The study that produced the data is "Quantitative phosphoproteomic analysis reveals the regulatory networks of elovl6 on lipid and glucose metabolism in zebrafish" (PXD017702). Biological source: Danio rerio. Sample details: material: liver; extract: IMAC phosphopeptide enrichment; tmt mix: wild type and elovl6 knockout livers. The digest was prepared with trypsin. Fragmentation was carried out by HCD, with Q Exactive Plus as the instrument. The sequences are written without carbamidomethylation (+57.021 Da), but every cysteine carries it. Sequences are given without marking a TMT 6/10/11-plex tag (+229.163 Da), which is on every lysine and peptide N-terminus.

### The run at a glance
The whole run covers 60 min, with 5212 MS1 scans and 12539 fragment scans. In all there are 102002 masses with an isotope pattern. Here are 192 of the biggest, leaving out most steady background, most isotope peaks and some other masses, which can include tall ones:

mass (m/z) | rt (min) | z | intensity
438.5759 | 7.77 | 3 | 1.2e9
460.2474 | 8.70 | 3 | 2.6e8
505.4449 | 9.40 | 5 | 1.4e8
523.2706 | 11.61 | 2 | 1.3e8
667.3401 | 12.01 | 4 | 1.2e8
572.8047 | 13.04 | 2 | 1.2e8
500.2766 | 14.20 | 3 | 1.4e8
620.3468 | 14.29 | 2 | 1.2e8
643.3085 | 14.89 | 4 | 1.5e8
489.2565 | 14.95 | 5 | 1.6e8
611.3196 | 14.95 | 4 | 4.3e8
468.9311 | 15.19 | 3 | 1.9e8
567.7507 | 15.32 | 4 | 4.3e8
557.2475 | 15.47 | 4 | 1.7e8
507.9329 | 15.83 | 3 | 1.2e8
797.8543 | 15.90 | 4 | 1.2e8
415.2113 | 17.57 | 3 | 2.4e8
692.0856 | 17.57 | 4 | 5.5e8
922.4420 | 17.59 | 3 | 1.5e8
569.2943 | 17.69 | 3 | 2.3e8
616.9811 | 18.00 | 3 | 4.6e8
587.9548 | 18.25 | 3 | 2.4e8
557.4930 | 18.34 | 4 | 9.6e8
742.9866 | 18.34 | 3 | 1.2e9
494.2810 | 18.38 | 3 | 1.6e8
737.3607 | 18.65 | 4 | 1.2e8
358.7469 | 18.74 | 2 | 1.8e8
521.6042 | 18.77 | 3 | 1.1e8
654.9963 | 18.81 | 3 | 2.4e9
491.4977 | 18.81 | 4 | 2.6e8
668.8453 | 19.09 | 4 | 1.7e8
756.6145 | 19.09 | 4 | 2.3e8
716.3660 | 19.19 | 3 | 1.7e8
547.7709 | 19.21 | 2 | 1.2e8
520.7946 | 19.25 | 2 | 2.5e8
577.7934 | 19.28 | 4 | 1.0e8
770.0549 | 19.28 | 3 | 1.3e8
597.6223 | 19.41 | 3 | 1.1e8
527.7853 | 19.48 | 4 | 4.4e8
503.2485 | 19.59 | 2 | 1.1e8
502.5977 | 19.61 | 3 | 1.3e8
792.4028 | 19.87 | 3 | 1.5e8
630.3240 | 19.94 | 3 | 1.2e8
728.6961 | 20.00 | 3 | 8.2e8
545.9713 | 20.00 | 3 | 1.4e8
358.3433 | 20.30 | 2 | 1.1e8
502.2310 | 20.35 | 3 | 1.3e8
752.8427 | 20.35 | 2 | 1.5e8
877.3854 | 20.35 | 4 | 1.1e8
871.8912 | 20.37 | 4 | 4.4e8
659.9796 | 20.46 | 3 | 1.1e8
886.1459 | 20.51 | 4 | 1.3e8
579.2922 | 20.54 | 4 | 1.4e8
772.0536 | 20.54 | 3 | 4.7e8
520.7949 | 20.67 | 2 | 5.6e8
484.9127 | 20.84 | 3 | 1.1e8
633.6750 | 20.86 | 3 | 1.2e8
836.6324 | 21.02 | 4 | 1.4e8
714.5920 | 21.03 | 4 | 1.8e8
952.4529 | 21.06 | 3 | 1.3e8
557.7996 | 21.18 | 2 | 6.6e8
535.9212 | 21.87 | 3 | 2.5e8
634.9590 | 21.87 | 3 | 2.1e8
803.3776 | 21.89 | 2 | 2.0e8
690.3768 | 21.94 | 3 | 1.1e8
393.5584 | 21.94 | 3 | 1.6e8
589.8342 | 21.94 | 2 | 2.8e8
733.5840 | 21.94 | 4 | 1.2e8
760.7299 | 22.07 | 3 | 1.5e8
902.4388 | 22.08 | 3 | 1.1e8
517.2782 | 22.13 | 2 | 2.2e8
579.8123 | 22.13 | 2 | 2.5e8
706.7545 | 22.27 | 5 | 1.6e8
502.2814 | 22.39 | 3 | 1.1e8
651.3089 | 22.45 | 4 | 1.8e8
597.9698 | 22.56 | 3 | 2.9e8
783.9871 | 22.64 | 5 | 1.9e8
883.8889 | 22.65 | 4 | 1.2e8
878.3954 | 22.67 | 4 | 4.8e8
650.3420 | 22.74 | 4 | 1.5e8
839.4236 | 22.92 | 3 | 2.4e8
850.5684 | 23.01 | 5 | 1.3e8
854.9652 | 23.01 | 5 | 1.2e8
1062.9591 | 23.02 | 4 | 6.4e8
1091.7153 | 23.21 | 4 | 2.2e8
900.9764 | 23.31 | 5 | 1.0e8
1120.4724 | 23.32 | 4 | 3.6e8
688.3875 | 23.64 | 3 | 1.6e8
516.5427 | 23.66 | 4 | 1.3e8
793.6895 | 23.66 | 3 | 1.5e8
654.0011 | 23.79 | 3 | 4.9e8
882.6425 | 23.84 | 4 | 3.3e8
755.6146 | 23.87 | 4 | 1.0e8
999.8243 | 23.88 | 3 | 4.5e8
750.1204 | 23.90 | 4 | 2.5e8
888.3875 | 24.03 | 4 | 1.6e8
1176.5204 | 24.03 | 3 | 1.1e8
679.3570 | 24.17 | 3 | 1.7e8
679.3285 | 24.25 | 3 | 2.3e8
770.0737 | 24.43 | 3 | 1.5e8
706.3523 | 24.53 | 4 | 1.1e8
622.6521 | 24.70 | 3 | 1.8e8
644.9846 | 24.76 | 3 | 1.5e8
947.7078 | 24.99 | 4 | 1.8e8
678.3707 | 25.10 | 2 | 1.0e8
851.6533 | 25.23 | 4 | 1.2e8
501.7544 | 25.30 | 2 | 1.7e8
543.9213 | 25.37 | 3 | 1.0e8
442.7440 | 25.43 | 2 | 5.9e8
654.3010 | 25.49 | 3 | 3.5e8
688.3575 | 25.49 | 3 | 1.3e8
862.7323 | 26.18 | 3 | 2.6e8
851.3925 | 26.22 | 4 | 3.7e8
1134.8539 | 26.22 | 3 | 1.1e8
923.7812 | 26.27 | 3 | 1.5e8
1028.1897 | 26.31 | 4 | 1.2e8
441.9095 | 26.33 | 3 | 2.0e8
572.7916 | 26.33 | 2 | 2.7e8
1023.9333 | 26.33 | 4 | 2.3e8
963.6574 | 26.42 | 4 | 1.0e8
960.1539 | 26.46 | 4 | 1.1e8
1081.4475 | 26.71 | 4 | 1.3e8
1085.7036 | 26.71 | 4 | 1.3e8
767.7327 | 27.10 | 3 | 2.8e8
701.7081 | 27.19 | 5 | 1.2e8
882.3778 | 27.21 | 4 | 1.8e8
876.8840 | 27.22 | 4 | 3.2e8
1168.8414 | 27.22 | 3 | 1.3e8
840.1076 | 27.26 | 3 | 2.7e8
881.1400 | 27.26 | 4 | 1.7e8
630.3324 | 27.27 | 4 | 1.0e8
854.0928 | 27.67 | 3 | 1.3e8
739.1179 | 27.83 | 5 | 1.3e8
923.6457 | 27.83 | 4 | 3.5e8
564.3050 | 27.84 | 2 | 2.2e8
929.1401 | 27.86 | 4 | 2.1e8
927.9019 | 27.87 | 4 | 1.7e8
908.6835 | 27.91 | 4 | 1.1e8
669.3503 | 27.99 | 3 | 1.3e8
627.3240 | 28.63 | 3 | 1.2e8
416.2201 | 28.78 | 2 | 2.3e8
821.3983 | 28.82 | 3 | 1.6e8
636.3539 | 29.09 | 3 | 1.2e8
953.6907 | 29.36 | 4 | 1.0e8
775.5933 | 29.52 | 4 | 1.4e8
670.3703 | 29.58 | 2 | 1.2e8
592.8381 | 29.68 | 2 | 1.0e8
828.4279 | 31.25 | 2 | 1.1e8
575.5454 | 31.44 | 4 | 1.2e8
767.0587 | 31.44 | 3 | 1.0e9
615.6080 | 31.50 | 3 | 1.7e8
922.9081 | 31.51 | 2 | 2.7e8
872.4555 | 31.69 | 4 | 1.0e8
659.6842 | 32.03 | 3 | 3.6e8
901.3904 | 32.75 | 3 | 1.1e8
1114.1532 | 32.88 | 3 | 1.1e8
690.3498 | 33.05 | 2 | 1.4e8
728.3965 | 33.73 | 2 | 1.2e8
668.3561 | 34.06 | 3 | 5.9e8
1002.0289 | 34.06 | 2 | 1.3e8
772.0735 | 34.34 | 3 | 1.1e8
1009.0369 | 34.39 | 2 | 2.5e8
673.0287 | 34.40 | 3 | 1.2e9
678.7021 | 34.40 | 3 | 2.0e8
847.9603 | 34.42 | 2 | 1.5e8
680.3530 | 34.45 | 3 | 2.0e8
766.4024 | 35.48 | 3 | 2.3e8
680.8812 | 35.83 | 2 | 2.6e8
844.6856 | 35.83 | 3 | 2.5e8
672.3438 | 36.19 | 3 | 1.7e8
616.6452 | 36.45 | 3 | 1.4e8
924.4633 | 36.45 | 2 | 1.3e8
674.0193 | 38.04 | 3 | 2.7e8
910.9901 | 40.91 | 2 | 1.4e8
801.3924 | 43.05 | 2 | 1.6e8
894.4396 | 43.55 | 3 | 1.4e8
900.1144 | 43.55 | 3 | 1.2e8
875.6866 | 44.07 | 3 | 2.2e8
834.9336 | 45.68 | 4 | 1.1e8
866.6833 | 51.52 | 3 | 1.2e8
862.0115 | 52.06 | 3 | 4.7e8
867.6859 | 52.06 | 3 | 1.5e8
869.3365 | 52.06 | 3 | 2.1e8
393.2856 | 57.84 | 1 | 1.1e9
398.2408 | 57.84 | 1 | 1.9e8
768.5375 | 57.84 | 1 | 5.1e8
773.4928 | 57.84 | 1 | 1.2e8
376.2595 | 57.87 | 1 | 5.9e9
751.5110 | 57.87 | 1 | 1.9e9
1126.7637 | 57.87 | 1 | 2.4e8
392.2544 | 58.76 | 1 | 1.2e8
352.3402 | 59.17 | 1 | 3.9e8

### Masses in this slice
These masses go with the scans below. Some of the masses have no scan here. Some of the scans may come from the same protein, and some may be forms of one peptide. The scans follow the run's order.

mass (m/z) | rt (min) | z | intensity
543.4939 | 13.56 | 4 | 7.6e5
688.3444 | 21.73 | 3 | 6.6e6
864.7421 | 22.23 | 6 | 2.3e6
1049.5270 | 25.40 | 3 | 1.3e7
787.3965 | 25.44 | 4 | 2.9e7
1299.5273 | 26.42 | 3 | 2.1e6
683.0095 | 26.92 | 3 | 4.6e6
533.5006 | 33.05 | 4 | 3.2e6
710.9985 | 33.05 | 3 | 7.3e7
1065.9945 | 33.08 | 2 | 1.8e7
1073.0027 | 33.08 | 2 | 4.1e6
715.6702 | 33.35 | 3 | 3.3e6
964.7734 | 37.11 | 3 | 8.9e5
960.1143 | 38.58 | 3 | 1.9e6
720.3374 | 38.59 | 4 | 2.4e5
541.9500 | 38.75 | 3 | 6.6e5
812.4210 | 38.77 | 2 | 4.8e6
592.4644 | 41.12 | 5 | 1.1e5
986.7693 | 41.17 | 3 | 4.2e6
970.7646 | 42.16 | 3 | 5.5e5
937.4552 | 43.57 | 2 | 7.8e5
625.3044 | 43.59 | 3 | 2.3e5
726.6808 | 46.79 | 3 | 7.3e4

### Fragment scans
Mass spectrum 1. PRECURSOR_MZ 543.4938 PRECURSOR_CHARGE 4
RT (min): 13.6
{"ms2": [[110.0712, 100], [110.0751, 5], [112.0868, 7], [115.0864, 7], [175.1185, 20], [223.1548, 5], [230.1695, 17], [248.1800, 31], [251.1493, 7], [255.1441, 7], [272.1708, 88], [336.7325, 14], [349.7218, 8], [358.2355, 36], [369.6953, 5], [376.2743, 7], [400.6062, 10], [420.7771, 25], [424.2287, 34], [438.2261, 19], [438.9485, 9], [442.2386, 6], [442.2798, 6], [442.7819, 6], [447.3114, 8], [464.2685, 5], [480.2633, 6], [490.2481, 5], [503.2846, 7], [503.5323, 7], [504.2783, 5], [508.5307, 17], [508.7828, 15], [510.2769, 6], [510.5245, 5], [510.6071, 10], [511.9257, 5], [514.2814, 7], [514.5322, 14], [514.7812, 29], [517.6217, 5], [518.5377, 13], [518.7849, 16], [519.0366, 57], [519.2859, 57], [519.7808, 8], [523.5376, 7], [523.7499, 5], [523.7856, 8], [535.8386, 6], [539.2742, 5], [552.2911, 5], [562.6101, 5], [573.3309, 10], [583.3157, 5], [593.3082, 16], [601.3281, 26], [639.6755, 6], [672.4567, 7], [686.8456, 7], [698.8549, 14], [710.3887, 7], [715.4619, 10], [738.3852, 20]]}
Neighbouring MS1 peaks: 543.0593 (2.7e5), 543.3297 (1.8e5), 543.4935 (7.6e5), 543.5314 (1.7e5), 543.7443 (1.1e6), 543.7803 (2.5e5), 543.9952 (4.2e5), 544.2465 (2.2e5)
Ion assignments: 175.1185 -> y1 | 272.1708 -> y2 | 464.2685 -> b2 | 601.3281 -> b3 | 738.3852 -> b4 | 369.6953 -> b4(2+) | 438.2261 -> b5(2+) | 255.1441 -> y2-NH3 | 442.2386 -> y4-H3PO4 | 583.3157 -> b3-H2O | 593.3082 -> b9-H3PO4(2+) | 698.8549 -> b11-H3PO4(2+) | 573.3309 -> a3 | 710.3887 -> a4 | 110.0712 -> immonium H | 112.0868 -> immonium R-NH3 | 230.1695 -> intact tag
Best hit: FSHHHLGGT[Phospho]PNHST[Phospho]PR
Assignment confidence: moderate
Other contenders: FSHHHLGGT[Phospho]PNHS[Phospho]TPR (very weak)
Positional isomers that this scan does not fully resolve.

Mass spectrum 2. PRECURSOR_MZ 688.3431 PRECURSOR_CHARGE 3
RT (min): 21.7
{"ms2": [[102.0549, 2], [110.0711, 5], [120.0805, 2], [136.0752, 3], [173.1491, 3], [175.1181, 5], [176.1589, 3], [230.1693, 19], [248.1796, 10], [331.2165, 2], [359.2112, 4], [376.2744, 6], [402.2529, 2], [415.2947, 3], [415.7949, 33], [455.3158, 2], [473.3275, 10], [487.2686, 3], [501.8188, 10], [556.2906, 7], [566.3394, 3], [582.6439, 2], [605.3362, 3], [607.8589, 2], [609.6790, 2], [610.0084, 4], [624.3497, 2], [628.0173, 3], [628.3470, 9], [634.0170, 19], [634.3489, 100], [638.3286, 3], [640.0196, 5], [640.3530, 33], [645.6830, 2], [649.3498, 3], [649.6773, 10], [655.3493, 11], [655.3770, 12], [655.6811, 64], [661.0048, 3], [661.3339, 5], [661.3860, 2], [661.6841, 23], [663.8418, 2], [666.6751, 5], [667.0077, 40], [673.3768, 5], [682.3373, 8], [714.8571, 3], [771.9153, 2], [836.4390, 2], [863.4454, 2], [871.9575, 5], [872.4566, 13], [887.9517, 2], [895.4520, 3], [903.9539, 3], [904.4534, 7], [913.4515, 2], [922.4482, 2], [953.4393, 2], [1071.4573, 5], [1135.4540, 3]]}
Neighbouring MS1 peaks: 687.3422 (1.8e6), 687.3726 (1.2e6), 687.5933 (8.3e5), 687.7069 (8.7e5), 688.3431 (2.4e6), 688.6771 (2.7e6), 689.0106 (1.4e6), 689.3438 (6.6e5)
Ion assignments: 376.2744 -> y1 | 473.3275 -> y2 | 415.7949 -> y3(2+) | 501.8188 -> y5(2+) | 566.3394 -> y6(2+) | 359.2112 -> b1 | 487.2686 -> b2 | 455.3158 -> y2-H2O | 556.2906 -> b3-H3PO4 | 1135.4540 -> b8-H3PO4 | 331.2165 -> a1 | 655.6811 -> parent-H3PO4(3+) | 667.0077 -> parent-CH4SO(3+) | 682.3373 -> parent-H2O(3+) | 102.0549 -> immonium E | 230.1693 -> intact tag
Best hit: EQS[Phospho]M[Oxidation]MEGDKPK
Assignment confidence: weak
Other contenders: EQS[Phospho]MM[Oxidation]EGDKPK (weak)
Positional isomers that this scan does not fully resolve.

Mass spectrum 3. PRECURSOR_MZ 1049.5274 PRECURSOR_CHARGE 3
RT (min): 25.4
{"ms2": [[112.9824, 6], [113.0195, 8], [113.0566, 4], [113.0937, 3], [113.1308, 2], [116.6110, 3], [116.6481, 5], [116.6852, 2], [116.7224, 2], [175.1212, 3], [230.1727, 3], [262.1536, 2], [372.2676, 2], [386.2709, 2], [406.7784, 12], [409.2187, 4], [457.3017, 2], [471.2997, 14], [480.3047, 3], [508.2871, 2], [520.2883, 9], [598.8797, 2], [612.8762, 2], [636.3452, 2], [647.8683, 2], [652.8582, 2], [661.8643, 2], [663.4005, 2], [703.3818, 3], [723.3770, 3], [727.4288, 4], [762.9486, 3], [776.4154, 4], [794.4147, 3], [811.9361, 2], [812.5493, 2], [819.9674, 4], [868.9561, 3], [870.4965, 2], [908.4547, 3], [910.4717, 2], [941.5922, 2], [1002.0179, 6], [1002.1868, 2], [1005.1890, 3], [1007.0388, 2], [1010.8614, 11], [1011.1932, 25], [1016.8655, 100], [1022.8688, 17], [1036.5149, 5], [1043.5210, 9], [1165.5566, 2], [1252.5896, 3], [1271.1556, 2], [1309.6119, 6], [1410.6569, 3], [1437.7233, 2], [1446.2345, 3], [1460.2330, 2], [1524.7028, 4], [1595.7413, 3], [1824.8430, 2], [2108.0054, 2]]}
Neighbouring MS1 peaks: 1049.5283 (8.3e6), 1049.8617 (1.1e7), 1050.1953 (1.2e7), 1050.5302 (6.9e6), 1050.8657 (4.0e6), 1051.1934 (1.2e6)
Ion assignments: 175.1212 -> y1 | 262.1536 -> y2 | 409.2187 -> y3 | 508.2871 -> y4 | 636.3452 -> y5 | 723.3770 -> y6 | 794.4147 -> y7 | 908.4547 -> y8 | 1036.5149 -> y9 | 1165.5566 -> y10 | 1252.5896 -> y11 | 1309.6119 -> y12 | 1410.6569 -> y13 | 1524.7028 -> y14 | 1595.7413 -> y15 | 1824.8430 -> y17 | 2108.0054 -> y20 | 386.2709 -> b1 | 372.2676 -> b2(2+) | 520.2883 -> b4(2+) | 661.8643 -> b7(2+) | 776.4154 -> b9(2+) | 811.9361 -> b10(2+) | 868.9561 -> b11(2+) | 812.5493 -> b3-H3PO4 | 406.7784 -> b3-H3PO4(2+) | 941.5922 -> b4-H3PO4 | 471.2997 -> b4-H3PO4(2+) | 612.8762 -> b7-H3PO4(2+) | 652.8582 -> b7-H2O(2+) | 663.4005 -> b8-H3PO4(2+) | 703.3818 -> b8-H2O(2+) | 727.4288 -> b9-H3PO4(2+) | 762.9486 -> b10-H3PO4(2+) | 819.9674 -> b11-H3PO4(2+) | 870.4965 -> b12-H3PO4(2+) | 910.4717 -> b12-H2O(2+) | 1007.0388 -> b15-H3PO4(2+) | 1271.1556 -> b20-H3PO4(2+) | 1016.8655 -> parent-H3PO4(3+) | 1043.5210 -> parent-H2O(3+)
Best hit: RKS[Phospho]EPSVTQANTGSEQNASQVFSR
Assignment confidence: very strong
Other contenders: none

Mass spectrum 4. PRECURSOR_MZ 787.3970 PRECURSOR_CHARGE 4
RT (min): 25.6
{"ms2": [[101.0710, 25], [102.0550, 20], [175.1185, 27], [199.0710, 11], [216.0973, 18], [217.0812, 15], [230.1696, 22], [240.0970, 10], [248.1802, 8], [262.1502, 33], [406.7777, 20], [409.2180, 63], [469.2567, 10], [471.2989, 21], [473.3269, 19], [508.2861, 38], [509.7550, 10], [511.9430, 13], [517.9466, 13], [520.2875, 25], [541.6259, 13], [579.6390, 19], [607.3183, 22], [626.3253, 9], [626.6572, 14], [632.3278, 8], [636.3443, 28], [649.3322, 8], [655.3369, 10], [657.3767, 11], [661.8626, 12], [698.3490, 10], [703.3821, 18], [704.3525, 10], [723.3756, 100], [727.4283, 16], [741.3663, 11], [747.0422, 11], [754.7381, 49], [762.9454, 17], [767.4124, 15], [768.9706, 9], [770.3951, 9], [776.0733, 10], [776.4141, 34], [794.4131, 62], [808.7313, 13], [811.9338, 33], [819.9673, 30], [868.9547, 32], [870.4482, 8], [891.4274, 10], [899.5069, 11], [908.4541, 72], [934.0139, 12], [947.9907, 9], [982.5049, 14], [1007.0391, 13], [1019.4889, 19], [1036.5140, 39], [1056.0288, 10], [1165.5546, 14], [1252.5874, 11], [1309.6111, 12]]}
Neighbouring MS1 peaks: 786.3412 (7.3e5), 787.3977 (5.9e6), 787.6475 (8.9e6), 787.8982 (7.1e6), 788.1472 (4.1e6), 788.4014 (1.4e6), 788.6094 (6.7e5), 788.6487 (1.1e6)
Same neutral mass as scan 3, at another charge and at about the same time. Recurring here: that scan's y5, y6, y7, y8, y9, y10, y11 and y12.
Ion assignments: 175.1185 -> y1 | 262.1502 -> y2 | 409.2180 -> y3 | 508.2861 -> y4 | 636.3443 -> y5 | 723.3756 -> y6 | 794.4131 -> y7 | 908.4541 -> y8 | 1036.5140 -> y9 | 1165.5546 -> y10 | 1252.5874 -> y11 | 1309.6111 -> y12 | 520.2875 -> b4(2+) | 661.8626 -> b7(2+) | 776.4141 -> b9(2+) | 517.9466 -> b9(3+) | 811.9338 -> b10(2+) | 541.6259 -> b10(3+) | 868.9547 -> b11(2+) | 579.6390 -> b11(3+) | 947.9907 -> b13(2+) | 632.3278 -> b13(3+) | 1056.0288 -> b15(2+) | 704.3525 -> b15(3+) | 747.0422 -> b16(3+) | 808.7313 -> b18(3+) | 891.4274 -> y8-NH3 | 1019.4889 -> y9-NH3 | 509.7550 -> y9-H2O(2+) | 406.7777 -> b3-H3PO4(2+) | 471.2989 -> b4-H3PO4(2+) | 703.3821 -> b8-H2O(2+) | 727.4283 -> b9-H3PO4(2+) | 767.4124 -> b9-H2O(2+) | 762.9454 -> b10-H3PO4(2+) | 819.9673 -> b11-H3PO4(2+) | 982.5049 -> b14-H2O(2+) | 1007.0391 -> b15-H3PO4(2+) | 199.0710 -> internal-SE-H2O | 216.0973 -> internal-NT | 217.0812 -> internal-SE | 101.0710 -> immonium Q | 102.0550 -> immonium E | 230.1696 -> intact tag
Best hit: RKS[Phospho]EPSVTQANTGSEQNASQVFSR
Assignment confidence: very strong
Other contenders: none

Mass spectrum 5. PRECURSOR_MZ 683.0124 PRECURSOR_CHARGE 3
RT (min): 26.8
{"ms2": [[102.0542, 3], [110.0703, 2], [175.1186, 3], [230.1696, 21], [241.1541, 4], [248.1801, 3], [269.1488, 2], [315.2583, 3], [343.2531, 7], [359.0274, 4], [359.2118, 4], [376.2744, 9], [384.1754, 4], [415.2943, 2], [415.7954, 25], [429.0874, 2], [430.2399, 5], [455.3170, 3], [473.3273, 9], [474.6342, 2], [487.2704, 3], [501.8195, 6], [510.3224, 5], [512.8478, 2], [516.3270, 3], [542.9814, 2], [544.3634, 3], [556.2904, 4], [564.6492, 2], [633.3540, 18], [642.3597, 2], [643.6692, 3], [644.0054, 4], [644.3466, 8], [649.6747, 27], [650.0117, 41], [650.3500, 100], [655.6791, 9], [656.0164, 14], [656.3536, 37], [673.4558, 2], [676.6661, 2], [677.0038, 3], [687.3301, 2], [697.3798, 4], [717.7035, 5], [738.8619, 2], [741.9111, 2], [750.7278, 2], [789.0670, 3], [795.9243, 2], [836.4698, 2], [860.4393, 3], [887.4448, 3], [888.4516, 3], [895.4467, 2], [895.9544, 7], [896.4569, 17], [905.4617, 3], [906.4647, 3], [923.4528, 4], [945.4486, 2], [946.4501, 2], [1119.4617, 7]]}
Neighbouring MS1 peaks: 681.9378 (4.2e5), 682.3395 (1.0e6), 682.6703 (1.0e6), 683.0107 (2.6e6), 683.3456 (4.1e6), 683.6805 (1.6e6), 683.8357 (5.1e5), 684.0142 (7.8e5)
Ion assignments: 376.2744 -> y1 | 473.3273 -> y2 | 415.7954 -> y3(2+) | 501.8195 -> y5(2+) | 697.3798 -> y8(2+) | 359.2118 -> b1 | 487.2704 -> b2 | 455.3170 -> y2-H2O | 795.9243 -> y10-H3PO4(2+) | 556.2904 -> b3-H3PO4 | 687.3301 -> b4-H3PO4 | 1119.4617 -> b8-H3PO4 | 738.8619 -> b9-H3PO4(2+) | 650.3500 -> parent-H3PO4(3+) | 677.0038 -> parent-H2O(3+) | 102.0542 -> immonium E | 230.1696 -> intact tag
Best hit: EQS[Phospho]MMEGDKPK
Assignment confidence: very strong
Other contenders: none

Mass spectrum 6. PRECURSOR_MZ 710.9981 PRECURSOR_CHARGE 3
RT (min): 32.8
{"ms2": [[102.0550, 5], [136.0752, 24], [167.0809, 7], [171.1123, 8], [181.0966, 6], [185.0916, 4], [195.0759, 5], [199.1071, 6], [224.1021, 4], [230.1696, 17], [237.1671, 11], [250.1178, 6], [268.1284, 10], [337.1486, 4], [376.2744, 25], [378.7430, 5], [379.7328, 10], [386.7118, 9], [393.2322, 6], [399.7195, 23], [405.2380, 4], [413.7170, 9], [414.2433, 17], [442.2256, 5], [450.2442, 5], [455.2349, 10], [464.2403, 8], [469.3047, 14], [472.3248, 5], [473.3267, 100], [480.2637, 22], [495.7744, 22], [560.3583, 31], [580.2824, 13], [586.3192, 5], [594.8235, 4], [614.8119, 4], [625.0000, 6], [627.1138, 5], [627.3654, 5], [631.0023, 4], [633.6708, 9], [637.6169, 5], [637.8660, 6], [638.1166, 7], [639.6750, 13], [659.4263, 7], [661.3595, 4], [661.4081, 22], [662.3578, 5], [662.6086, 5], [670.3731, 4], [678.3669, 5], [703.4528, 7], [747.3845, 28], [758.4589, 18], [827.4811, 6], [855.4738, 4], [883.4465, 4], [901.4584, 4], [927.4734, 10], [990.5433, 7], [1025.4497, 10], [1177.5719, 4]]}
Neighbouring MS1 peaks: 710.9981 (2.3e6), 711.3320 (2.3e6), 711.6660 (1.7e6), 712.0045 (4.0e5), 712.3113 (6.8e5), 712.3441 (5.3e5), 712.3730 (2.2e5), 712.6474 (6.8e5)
Ion assignments: 376.2744 -> y1 | 473.3267 -> y2 | 237.1671 -> y2(2+) | 560.3583 -> y3 | 661.4081 -> y4 | 758.4589 -> y5 | 379.7328 -> y5(2+) | 393.2322 -> b1 | 480.2637 -> b2 | 678.3669 -> b4 | 827.4811 -> y6-H3PO4 | 414.2433 -> y6-H3PO4(2+) | 990.5433 -> y7-H3PO4 | 495.7744 -> y7-H3PO4(2+) | 594.8235 -> y9-H3PO4(2+) | 747.3845 -> b5-H3PO4 | 1025.4497 -> b7-H2O | 167.0809 -> internal-SP-H2O | 171.1123 -> internal-PT-CO | 181.0966 -> internal-PT-H2O | 185.0916 -> internal-SP | 199.1071 -> internal-PT | 136.0752 -> immonium Y | 230.1696 -> intact tag
Best hit: YSPTS[Phospho]PTYS[Phospho]PTSPK
Assignment confidence: very strong
Other contenders: none

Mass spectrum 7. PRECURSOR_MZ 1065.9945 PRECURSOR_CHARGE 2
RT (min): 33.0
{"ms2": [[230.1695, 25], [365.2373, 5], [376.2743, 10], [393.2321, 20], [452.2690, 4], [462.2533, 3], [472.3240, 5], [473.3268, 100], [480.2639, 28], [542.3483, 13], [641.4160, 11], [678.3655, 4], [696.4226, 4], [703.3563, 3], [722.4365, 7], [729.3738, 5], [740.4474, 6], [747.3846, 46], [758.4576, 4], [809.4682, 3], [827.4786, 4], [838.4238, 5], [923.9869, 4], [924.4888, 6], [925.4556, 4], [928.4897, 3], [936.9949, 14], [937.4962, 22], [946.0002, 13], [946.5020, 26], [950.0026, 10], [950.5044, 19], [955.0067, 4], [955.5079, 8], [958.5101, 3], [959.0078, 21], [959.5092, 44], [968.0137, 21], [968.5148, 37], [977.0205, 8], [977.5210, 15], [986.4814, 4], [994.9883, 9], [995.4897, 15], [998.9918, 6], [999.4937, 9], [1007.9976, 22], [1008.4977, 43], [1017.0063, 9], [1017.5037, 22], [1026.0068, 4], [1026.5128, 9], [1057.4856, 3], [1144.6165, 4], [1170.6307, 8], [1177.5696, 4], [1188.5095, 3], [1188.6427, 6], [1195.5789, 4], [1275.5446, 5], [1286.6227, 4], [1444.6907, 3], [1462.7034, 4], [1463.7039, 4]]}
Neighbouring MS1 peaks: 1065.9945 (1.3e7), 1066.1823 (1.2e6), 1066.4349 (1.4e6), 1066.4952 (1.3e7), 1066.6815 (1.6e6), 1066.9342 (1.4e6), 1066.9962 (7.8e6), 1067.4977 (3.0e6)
The same neutral mass as scan 6, in a different charge state and at about the same time. A modification may sit on another residue here, which would move the fragments between the two sites. Shared peaks include scan 6's b1, b2, b4, y1 and y2.
Ion assignments: 376.2743 -> y1 | 473.3268 -> y2 | 838.4238 -> y5 | 925.4556 -> y6 | 1286.6227 -> y9 | 393.2321 -> b1 | 480.2639 -> b2 | 678.3655 -> b4 | 542.3483 -> y3-H3PO4 | 740.4474 -> y5-H3PO4 | 827.4786 -> y6-H3PO4 | 1188.6427 -> y9-H3PO4 | 462.2533 -> b2-H2O | 747.3846 -> b5-H3PO4 | 1188.5095 -> b8-H2O | 1195.5789 -> b9-H3PO4 | 1275.5446 -> b9-H2O | 365.2373 -> a1 | 452.2690 -> a2 | 1017.0063 -> parent-H3PO4(2+) | 1057.4856 -> parent-NH3(2+) | 230.1695 -> intact tag
Best hit: YSPTS[Phospho]PTYSPTS[Phospho]PK
Assignment confidence: very strong
Other contenders: none

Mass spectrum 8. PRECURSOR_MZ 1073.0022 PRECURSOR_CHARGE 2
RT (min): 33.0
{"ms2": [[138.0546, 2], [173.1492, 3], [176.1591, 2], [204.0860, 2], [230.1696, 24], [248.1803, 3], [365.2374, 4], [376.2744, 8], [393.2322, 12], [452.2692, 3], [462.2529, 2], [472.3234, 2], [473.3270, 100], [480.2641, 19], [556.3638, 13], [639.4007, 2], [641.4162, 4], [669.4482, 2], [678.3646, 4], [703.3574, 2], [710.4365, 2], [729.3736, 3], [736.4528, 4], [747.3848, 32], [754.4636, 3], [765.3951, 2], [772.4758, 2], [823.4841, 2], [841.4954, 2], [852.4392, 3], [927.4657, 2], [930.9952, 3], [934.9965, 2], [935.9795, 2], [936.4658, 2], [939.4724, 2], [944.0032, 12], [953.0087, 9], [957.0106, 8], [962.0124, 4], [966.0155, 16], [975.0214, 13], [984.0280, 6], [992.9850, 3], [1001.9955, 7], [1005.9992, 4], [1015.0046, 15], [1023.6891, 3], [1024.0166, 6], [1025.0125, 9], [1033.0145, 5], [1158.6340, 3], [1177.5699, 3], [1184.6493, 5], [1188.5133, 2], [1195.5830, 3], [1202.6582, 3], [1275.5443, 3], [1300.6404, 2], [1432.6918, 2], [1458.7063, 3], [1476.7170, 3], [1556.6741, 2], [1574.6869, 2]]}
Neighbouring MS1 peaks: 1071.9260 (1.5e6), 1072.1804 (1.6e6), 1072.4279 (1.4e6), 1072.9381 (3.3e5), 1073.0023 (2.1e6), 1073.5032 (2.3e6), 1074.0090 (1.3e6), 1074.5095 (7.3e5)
Ion assignments: 376.2744 -> y1 | 473.3270 -> y2 | 852.4392 -> y5 | 939.4724 -> y6 | 1300.6404 -> y9 | 393.2322 -> b1 | 480.2641 -> b2 | 678.3646 -> b4 | 556.3638 -> y3-H3PO4 | 754.4636 -> y5-H3PO4 | 841.4954 -> y6-H3PO4 | 1202.6582 -> y9-H3PO4 | 462.2529 -> b2-H2O | 747.3848 -> b5-H3PO4 | 1188.5133 -> b8-H2O | 1195.5830 -> b9-H3PO4 | 1275.5443 -> b9-H2O | 1574.6869 -> b12-H3PO4 | 365.2374 -> a1 | 452.2692 -> a2 | 1024.0166 -> parent-H3PO4(2+) | 230.1696 -> intact tag
Best hit: YSPTS[Phospho]PTYSPTT[Phospho]PK
Assignment confidence: strong
Other contenders: none

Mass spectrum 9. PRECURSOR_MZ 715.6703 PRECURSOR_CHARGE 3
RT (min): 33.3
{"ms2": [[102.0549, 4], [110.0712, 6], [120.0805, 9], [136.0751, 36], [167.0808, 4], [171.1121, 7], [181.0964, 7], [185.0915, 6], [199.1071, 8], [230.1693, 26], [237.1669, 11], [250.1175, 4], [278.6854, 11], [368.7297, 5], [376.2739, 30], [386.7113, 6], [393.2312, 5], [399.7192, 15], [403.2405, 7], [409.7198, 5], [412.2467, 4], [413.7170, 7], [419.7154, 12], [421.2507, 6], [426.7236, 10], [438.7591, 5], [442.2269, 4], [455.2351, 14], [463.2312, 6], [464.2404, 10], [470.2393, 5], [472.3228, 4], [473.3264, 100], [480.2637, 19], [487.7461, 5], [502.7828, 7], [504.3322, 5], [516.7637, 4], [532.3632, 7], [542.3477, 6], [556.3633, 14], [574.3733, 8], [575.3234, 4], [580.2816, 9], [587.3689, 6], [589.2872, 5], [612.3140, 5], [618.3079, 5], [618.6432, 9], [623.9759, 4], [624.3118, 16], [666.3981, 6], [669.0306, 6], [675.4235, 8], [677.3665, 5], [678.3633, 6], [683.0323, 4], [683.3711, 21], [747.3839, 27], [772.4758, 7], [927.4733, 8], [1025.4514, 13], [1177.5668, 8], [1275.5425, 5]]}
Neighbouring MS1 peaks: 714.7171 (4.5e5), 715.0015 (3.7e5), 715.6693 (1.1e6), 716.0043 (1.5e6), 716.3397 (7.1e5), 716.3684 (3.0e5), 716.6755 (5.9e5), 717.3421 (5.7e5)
The same neutral mass as scan 8, in a different charge state and at about the same time. A modification may sit on another residue here, which would move the fragments between the two sites. Recurring here: that scan's b1, b2, b4, y1 and y2.
Ion assignments: 376.2739 -> y1 | 473.3264 -> y2 | 237.1669 -> y2(2+) | 574.3733 -> y3 | 675.4235 -> y4 | 772.4758 -> y5 | 470.2393 -> y6(2+) | 393.2312 -> b1 | 480.2637 -> b2 | 678.3633 -> b4 | 556.3633 -> y3-H2O | 278.6854 -> y3-H2O(2+) | 421.2507 -> y6-H3PO4(2+) | 502.7828 -> y7-H3PO4(2+) | 747.3839 -> b5-H3PO4 | 1025.4514 -> b7-H2O | 1275.5425 -> b9-H3PO4 | 167.0808 -> internal-SP-H2O | 171.1121 -> internal-PT-CO | 181.0964 -> internal-PT-H2O | 185.0915 -> internal-SP | 199.1071 -> internal-PT | 136.0751 -> immonium Y | 230.1693 -> intact tag
Best hit: YSPTS[Phospho]PTYS[Phospho]PTTPK
Assignment confidence: strong
Other contenders: none

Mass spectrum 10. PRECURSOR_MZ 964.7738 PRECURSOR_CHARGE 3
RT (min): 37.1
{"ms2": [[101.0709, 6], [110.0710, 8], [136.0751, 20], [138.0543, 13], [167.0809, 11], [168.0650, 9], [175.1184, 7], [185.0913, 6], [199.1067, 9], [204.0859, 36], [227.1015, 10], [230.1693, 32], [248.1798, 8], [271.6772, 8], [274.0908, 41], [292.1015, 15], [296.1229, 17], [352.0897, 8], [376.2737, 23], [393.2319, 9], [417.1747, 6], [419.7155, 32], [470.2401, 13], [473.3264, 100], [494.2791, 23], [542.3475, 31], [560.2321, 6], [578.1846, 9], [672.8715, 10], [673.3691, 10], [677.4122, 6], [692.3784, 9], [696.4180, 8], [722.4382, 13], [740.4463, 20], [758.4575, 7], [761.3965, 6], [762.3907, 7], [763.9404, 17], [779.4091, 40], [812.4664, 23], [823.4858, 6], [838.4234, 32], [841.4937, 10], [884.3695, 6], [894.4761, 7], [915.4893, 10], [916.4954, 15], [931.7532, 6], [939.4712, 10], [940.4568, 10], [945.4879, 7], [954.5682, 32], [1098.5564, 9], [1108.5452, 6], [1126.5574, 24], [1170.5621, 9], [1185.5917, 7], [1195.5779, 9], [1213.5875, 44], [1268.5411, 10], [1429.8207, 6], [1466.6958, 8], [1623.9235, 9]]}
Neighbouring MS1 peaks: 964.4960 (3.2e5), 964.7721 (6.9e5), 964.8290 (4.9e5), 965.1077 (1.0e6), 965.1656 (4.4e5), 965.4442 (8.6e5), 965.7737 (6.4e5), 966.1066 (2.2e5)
Ion assignments: 376.2737 -> y1 | 473.3264 -> y2 | 838.4234 -> y5 | 419.7155 -> y5(2+) | 939.4712 -> y6 | 470.2401 -> y6(2+) | 393.2319 -> b1 | 494.2791 -> b2 | 692.3784 -> b4 | 779.4091 -> b5 | 1126.5574 -> b8 | 1213.5875 -> b9 | 542.3475 -> y3-H3PO4 | 271.6772 -> y3-H3PO4(2+) | 740.4463 -> y5-H3PO4 | 841.4937 -> y6-H3PO4 | 761.3965 -> b5-H2O | 945.4879 -> b7-H2O | 1108.5452 -> b8-H2O | 1195.5779 -> b9-H2O | 1466.6958 -> b12-H3PO4 | 1098.5564 -> a8 | 1185.5917 -> a9 | 167.0809 -> internal-SP-H2O | 185.0913 -> internal-SP | 199.1067 -> internal-TP | 227.1015 -> internal-PE | 352.0897 -> internal-PSS[Phospho] | 578.1846 -> internal-PSS[Phospho]PE | 136.0751 -> immonium Y | 230.1693 -> intact tag
Best hit: YTPTSPSYSPSS[Phospho]PEYTPTS[Phospho]PK
Assignment confidence: moderate
Other contenders: YTPTSPSYSPS[Phospho]SPEYTPTS[Phospho]PK (very weak); YTPTSPSYSPSSPEY[Phospho]TPTS[Phospho]PK (very weak)
Positional isomers that this scan does not fully resolve.

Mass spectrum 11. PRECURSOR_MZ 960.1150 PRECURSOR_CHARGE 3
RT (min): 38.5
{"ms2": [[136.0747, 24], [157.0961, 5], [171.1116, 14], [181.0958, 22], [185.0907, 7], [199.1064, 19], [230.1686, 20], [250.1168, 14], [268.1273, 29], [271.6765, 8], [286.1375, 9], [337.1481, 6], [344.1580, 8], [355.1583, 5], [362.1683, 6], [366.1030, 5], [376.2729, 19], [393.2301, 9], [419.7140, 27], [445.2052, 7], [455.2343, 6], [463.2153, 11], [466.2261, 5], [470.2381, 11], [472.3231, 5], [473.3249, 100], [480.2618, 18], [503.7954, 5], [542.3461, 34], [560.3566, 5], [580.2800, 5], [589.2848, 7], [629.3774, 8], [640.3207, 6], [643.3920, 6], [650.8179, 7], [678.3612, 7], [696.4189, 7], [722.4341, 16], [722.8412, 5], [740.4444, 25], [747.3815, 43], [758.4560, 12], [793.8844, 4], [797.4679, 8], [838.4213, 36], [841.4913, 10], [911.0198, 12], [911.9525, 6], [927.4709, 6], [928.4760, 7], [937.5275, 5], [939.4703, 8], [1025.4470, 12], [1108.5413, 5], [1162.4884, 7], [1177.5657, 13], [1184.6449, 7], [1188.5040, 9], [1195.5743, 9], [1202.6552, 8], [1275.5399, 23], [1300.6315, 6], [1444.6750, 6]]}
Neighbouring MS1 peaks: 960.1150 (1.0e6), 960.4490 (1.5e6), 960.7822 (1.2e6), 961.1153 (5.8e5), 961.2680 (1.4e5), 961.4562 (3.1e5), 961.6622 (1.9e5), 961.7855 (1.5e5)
Ion assignments: 376.2729 -> y1 | 473.3249 -> y2 | 640.3207 -> y3 | 838.4213 -> y5 | 419.7140 -> y5(2+) | 939.4703 -> y6 | 470.2381 -> y6(2+) | 1300.6315 -> y9 | 650.8179 -> y9(2+) | 393.2301 -> b1 | 480.2618 -> b2 | 678.3612 -> b4 | 542.3461 -> y3-H3PO4 | 271.6765 -> y3-H3PO4(2+) | 643.3920 -> y4-H3PO4 | 740.4444 -> y5-H3PO4 | 841.4913 -> y6-H3PO4 | 1202.6552 -> y9-H3PO4 | 747.3815 -> b5-H3PO4 | 1025.4470 -> b7-H2O | 1108.5413 -> b8-H3PO4 | 1188.5040 -> b8-H2O | 1195.5743 -> b9-H3PO4 | 1275.5399 -> b9-H2O | 157.0961 -> internal-SP-CO | 171.1116 -> internal-PT-CO | 181.0958 -> internal-PT-H2O | 185.0907 -> internal-SP | 199.1064 -> internal-PT | 268.1273 -> internal-SPT-H2O | 286.1375 -> internal-SPT | 344.1580 -> internal-PTY-H2O | 362.1683 -> internal-PTY | 366.1030 -> internal-PTS[Phospho] | 463.2153 -> internal-PTYT | 136.0747 -> immonium Y | 230.1686 -> intact tag
Best hit: YSPTS[Phospho]PTYSPTSPTYTPTS[Phospho]PK
Assignment confidence: very strong
Other contenders: none

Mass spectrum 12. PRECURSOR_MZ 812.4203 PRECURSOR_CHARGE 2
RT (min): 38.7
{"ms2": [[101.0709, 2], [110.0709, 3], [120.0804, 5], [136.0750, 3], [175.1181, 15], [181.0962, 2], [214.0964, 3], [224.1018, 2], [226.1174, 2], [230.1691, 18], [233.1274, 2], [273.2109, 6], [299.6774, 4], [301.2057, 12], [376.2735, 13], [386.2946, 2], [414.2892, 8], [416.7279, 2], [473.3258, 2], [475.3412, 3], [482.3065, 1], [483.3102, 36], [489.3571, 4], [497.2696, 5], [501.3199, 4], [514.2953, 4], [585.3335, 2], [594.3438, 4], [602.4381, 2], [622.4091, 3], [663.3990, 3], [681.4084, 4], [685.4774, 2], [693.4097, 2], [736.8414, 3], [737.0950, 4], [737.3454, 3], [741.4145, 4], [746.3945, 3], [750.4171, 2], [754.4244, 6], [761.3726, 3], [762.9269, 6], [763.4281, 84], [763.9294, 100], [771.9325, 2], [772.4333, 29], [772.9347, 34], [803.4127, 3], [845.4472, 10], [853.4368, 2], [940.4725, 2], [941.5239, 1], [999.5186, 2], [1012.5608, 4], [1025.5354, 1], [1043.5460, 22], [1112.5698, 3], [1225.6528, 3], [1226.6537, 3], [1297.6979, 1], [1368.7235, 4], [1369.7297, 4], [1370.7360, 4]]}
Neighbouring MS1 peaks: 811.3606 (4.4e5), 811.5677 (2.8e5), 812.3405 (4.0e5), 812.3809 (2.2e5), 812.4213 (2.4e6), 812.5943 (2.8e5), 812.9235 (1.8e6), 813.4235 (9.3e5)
Ion assignments: 175.1181 -> y1 | 514.2953 -> y4 | 585.3335 -> y5 | 845.4472 -> y7 | 1043.5460 -> y9 | 301.2057 -> b1 | 414.2892 -> b2 | 497.2696 -> y4-NH3 | 1025.5354 -> y9-H2O | 1112.5698 -> y10-H3PO4 | 1225.6528 -> y11-H3PO4 | 483.3102 -> b3-H3PO4 | 681.4084 -> b5-H3PO4 | 761.3726 -> b5-H2O | 941.5239 -> b7-H3PO4 | 1012.5608 -> b8-H3PO4 | 273.2109 -> a1 | 386.2946 -> a2 | 763.4281 -> parent-H3PO4(2+) | 803.4127 -> parent-H2O(2+) | 136.0750 -> immonium Y | 230.1691 -> intact tag | 763.9294 -> parent-H3PO4(2+) 13C | 1226.6537 -> y11-H3PO4 13C
Best hit: ALS[Phospho]PTPYAPLER
Assignment confidence: very strong
Other contenders: none

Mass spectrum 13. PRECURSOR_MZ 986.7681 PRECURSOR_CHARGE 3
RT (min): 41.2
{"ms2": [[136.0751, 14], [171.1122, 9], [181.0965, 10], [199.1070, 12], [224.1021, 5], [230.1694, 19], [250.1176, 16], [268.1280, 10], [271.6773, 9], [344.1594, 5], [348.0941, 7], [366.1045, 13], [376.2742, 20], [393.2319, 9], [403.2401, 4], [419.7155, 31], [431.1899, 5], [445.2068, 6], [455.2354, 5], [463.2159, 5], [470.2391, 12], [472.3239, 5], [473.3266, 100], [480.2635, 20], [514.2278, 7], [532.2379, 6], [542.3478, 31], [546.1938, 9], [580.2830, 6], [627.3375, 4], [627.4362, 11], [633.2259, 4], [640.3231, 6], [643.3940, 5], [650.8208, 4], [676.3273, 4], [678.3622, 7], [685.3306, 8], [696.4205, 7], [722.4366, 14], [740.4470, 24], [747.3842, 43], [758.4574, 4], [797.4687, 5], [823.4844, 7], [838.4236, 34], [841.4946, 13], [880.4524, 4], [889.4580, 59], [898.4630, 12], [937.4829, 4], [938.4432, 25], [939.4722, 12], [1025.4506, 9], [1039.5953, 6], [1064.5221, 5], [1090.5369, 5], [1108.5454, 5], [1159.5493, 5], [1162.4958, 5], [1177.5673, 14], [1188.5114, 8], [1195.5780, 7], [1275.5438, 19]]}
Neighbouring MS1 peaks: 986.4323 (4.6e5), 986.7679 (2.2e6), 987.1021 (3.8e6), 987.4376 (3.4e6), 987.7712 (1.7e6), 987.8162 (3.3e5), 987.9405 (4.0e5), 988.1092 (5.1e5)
Relative to scan 11, the neutral mass is about 79.96 Da heavier. Recurring here: that scan's y1, y2, y3, y5, y5(2+), y6, y6(2+) and y9(2+).
Ion assignments: 376.2742 -> y1 | 473.3266 -> y2 | 640.3231 -> y3 | 838.4236 -> y5 | 419.7155 -> y5(2+) | 939.4722 -> y6 | 470.2391 -> y6(2+) | 650.8208 -> y9(2+) | 393.2319 -> b1 | 480.2635 -> b2 | 678.3622 -> b4 | 542.3478 -> y3-H3PO4 | 271.6773 -> y3-H3PO4(2+) | 643.3940 -> y4-H3PO4 | 740.4470 -> y5-H3PO4 | 841.4946 -> y6-H3PO4 | 685.3306 -> y10-H3PO4(2+) | 747.3842 -> b5-H3PO4 | 1025.4506 -> b7-H2O | 1108.5454 -> b8-H3PO4 | 1188.5114 -> b8-H2O | 1195.5780 -> b9-H3PO4 | 1275.5438 -> b9-H2O | 171.1122 -> internal-PT-CO | 181.0965 -> internal-PT-H2O | 199.1070 -> internal-PT | 348.0941 -> internal-PTS[Phospho]-H2O | 366.1045 -> internal-PTS[Phospho] | 463.2159 -> internal-PTYT | 136.0751 -> immonium Y | 230.1694 -> intact tag
Best hit: YSPTS[Phospho]PTYSPTS[Phospho]PTYTPTS[Phospho]PK
Assignment confidence: strong
Other contenders: YSPTS[Phospho]PTYS[Phospho]PTSPTYTPTS[Phospho]PK (very weak)
Positional isomers that this scan does not fully resolve.

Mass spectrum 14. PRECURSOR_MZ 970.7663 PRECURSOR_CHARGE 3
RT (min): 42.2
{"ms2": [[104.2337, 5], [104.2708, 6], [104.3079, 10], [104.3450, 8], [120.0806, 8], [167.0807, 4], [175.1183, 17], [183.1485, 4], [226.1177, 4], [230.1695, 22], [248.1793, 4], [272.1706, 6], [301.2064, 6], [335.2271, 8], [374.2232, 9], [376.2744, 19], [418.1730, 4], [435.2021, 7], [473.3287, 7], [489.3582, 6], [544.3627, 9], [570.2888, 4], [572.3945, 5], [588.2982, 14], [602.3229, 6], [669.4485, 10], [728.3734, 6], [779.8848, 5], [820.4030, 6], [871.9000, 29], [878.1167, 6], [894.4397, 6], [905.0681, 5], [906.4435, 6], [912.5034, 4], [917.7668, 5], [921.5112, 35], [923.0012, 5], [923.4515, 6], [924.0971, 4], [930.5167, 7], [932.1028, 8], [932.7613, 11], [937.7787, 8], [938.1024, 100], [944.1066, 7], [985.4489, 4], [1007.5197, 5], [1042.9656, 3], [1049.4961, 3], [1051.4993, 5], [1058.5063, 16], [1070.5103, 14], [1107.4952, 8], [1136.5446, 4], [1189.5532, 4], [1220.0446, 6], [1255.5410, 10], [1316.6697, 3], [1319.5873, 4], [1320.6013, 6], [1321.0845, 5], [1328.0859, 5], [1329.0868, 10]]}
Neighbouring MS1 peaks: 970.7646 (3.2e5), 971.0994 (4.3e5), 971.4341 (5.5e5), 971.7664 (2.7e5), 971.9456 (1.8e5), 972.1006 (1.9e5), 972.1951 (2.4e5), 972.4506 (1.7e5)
Ion assignments: 175.1183 -> y1 | 435.2021 -> y3 | 1255.5410 -> y10 | 871.9000 -> y14(2+) | 374.2232 -> b2 | 728.3734 -> b5 | 418.1730 -> y3-NH3 | 1042.9656 -> y17-H3PO4(2+) | 1107.4952 -> y18-H3PO4(2+) | 1220.0446 -> y20-H3PO4(2+) | 1070.5103 -> b8-H3PO4 | 1051.4993 -> b17-H3PO4(2+) | 1189.5532 -> b19-H3PO4(2+) | 1319.5873 -> b21-H3PO4(2+) | 938.1024 -> parent-H3PO4(3+) | 120.0806 -> immonium F | 230.1695 -> intact tag
Best hit: GSPQECLS[Phospho]PFSRPSMTQFEMER
Assignment confidence: strong
Other contenders: none

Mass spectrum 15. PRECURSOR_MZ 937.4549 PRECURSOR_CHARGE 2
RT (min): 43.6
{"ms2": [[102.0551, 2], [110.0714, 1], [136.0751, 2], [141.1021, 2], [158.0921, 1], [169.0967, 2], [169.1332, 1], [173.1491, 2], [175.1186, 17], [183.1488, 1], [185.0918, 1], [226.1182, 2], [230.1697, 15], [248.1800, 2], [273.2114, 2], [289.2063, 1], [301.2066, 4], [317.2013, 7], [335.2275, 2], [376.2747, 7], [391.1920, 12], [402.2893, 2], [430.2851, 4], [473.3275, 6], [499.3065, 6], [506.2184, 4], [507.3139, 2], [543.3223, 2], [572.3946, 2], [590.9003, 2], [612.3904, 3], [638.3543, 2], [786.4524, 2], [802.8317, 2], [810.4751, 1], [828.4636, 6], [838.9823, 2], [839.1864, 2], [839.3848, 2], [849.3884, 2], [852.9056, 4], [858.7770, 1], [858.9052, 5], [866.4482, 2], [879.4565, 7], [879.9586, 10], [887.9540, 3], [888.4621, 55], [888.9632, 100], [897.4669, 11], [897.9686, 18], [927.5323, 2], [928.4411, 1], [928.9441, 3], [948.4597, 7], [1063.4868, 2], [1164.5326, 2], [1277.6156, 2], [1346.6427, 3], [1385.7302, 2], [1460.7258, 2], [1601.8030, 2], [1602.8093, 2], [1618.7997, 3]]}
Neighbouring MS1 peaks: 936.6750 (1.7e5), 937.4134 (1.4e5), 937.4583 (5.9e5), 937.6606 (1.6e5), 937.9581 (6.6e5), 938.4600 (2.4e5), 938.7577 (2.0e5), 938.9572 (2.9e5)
Ion assignments: 175.1186 -> y1 | 391.1920 -> y3 | 506.2184 -> y4 | 849.3884 -> y7 | 948.4597 -> y8 | 1063.4868 -> y9 | 1164.5326 -> y10 | 1277.6156 -> y11 | 317.2013 -> b1 | 430.2851 -> b2 | 158.0921 -> y1-NH3 | 1346.6427 -> y12-H3PO4 | 499.3065 -> b3-H3PO4 | 612.3904 -> b4-H3PO4 | 828.4636 -> b6-H3PO4 | 927.5323 -> b7-H3PO4 | 1385.7302 -> b11-H3PO4 | 1601.8030 -> b13-H3PO4 | 289.2063 -> a1 | 402.2893 -> a2 | 888.4621 -> parent-H3PO4(2+) | 928.4411 -> parent-H2O(2+) | 928.9441 -> parent-NH3(2+) | 102.0551 -> immonium E | 230.1697 -> intact tag | 888.9632 -> parent-H3PO4(2+) 13C | 1602.8093 -> b13-H3PO4 13C
Best hit: SIS[Phospho]LTDVTLEDTDR
Assignment confidence: very strong
Other contenders: none

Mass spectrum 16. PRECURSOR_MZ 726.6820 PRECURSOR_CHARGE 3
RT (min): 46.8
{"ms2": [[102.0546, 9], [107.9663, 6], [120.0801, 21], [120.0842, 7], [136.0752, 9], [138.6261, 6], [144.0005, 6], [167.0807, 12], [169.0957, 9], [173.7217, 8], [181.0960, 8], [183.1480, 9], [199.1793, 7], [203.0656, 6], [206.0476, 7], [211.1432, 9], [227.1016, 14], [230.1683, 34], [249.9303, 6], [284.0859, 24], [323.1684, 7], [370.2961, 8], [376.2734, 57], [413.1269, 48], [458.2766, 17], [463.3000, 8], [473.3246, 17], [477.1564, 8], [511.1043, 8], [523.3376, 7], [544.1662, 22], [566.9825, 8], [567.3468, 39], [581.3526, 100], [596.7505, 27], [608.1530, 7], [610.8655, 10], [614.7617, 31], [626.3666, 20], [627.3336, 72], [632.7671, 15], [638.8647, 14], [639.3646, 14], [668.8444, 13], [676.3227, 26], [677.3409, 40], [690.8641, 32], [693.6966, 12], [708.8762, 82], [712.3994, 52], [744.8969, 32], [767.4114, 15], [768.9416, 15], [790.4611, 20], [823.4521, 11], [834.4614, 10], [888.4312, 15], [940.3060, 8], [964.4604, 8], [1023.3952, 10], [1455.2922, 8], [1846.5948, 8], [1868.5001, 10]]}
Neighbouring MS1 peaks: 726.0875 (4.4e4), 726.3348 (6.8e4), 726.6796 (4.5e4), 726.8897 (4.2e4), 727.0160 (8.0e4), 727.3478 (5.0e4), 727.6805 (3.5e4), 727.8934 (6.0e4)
Ion assignments: none made
Best hit: not identified

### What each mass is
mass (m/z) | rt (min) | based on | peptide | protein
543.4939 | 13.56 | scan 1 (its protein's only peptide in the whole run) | FSHHHLGGT[Phospho]PNHST[Phospho]PR (site uncertain) | bmb (rests on one peptide)
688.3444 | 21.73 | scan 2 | EQS[Phospho]M[Oxidation]MEGDKPK (site uncertain) | prox1a
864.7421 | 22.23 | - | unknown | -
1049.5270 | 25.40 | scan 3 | RKS[Phospho]EPSVTQANTGSEQNASQVFSR | sorbs2a
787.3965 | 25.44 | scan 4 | RKS[Phospho]EPSVTQANTGSEQNASQVFSR | sorbs2a
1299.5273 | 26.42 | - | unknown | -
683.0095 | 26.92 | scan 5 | EQS[Phospho]MMEGDKPK | prox1a
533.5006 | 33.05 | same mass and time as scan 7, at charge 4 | YSPTS[Phospho]PTYSPTS[Phospho]PK | polr2a
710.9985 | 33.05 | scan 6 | YSPTS[Phospho]PTYS[Phospho]PTSPK | polr2a
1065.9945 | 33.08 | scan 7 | YSPTS[Phospho]PTYSPTS[Phospho]PK | polr2a
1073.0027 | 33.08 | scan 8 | YSPTS[Phospho]PTYSPTT[Phospho]PK | polr2a
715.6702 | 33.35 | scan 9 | YSPTS[Phospho]PTYS[Phospho]PTTPK | polr2a
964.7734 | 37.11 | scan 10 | YTPTSPSYSPSS[Phospho]PEYTPTS[Phospho]PK (site uncertain) | polr2a
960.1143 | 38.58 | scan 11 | YSPTS[Phospho]PTYSPTSPTYTPTS[Phospho]PK | polr2a
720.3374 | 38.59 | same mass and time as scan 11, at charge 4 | YSPTS[Phospho]PTYSPTSPTYTPTS[Phospho]PK | polr2a
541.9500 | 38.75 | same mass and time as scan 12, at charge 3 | ALS[Phospho]PTPYAPLER | sorbs2a
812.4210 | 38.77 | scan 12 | ALS[Phospho]PTPYAPLER | sorbs2a
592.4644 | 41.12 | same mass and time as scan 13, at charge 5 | YSPTS[Phospho]PTYSPTS[Phospho]PTYTPTS[Phospho]PK (site uncertain) | polr2a
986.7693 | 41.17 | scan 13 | YSPTS[Phospho]PTYSPTS[Phospho]PTYTPTS[Phospho]PK (site uncertain) | polr2a
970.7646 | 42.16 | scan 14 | GSPQECLS[Phospho]PFSRPSMTQFEMER | prox1a
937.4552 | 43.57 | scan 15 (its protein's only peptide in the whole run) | SIS[Phospho]LTDVTLEDTDR | als2a (rests on one peptide)
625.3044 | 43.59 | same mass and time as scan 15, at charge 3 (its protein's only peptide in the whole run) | SIS[Phospho]LTDVTLEDTDR | als2a (rests on one peptide)
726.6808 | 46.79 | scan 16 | unknown | -

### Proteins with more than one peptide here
- Scans 2, 5 and 14: 2 peptides of Prospero homeobox protein 1a isoform X1 (prox1a, A0AC58HM34). These scans cover residues 135-156 and 318-328 of its 740 residues.
- Scans 3, 4 and 12: 2 peptides of Uncharacterized protein sorbs2a isoform X1 (sorbs2a, A0AC58JH84). These scans cover residues 326-337 and 727-750 of its 2130 residues.
- Scans 6, 7, 8, 9, 10, 11 and 13: 4 peptides of DNA-directed RNA polymerase subunit (polr2a, A0A0R4IMS9). These scans cover residues 1836-1856 and 1871-1919 of its 1965 residues.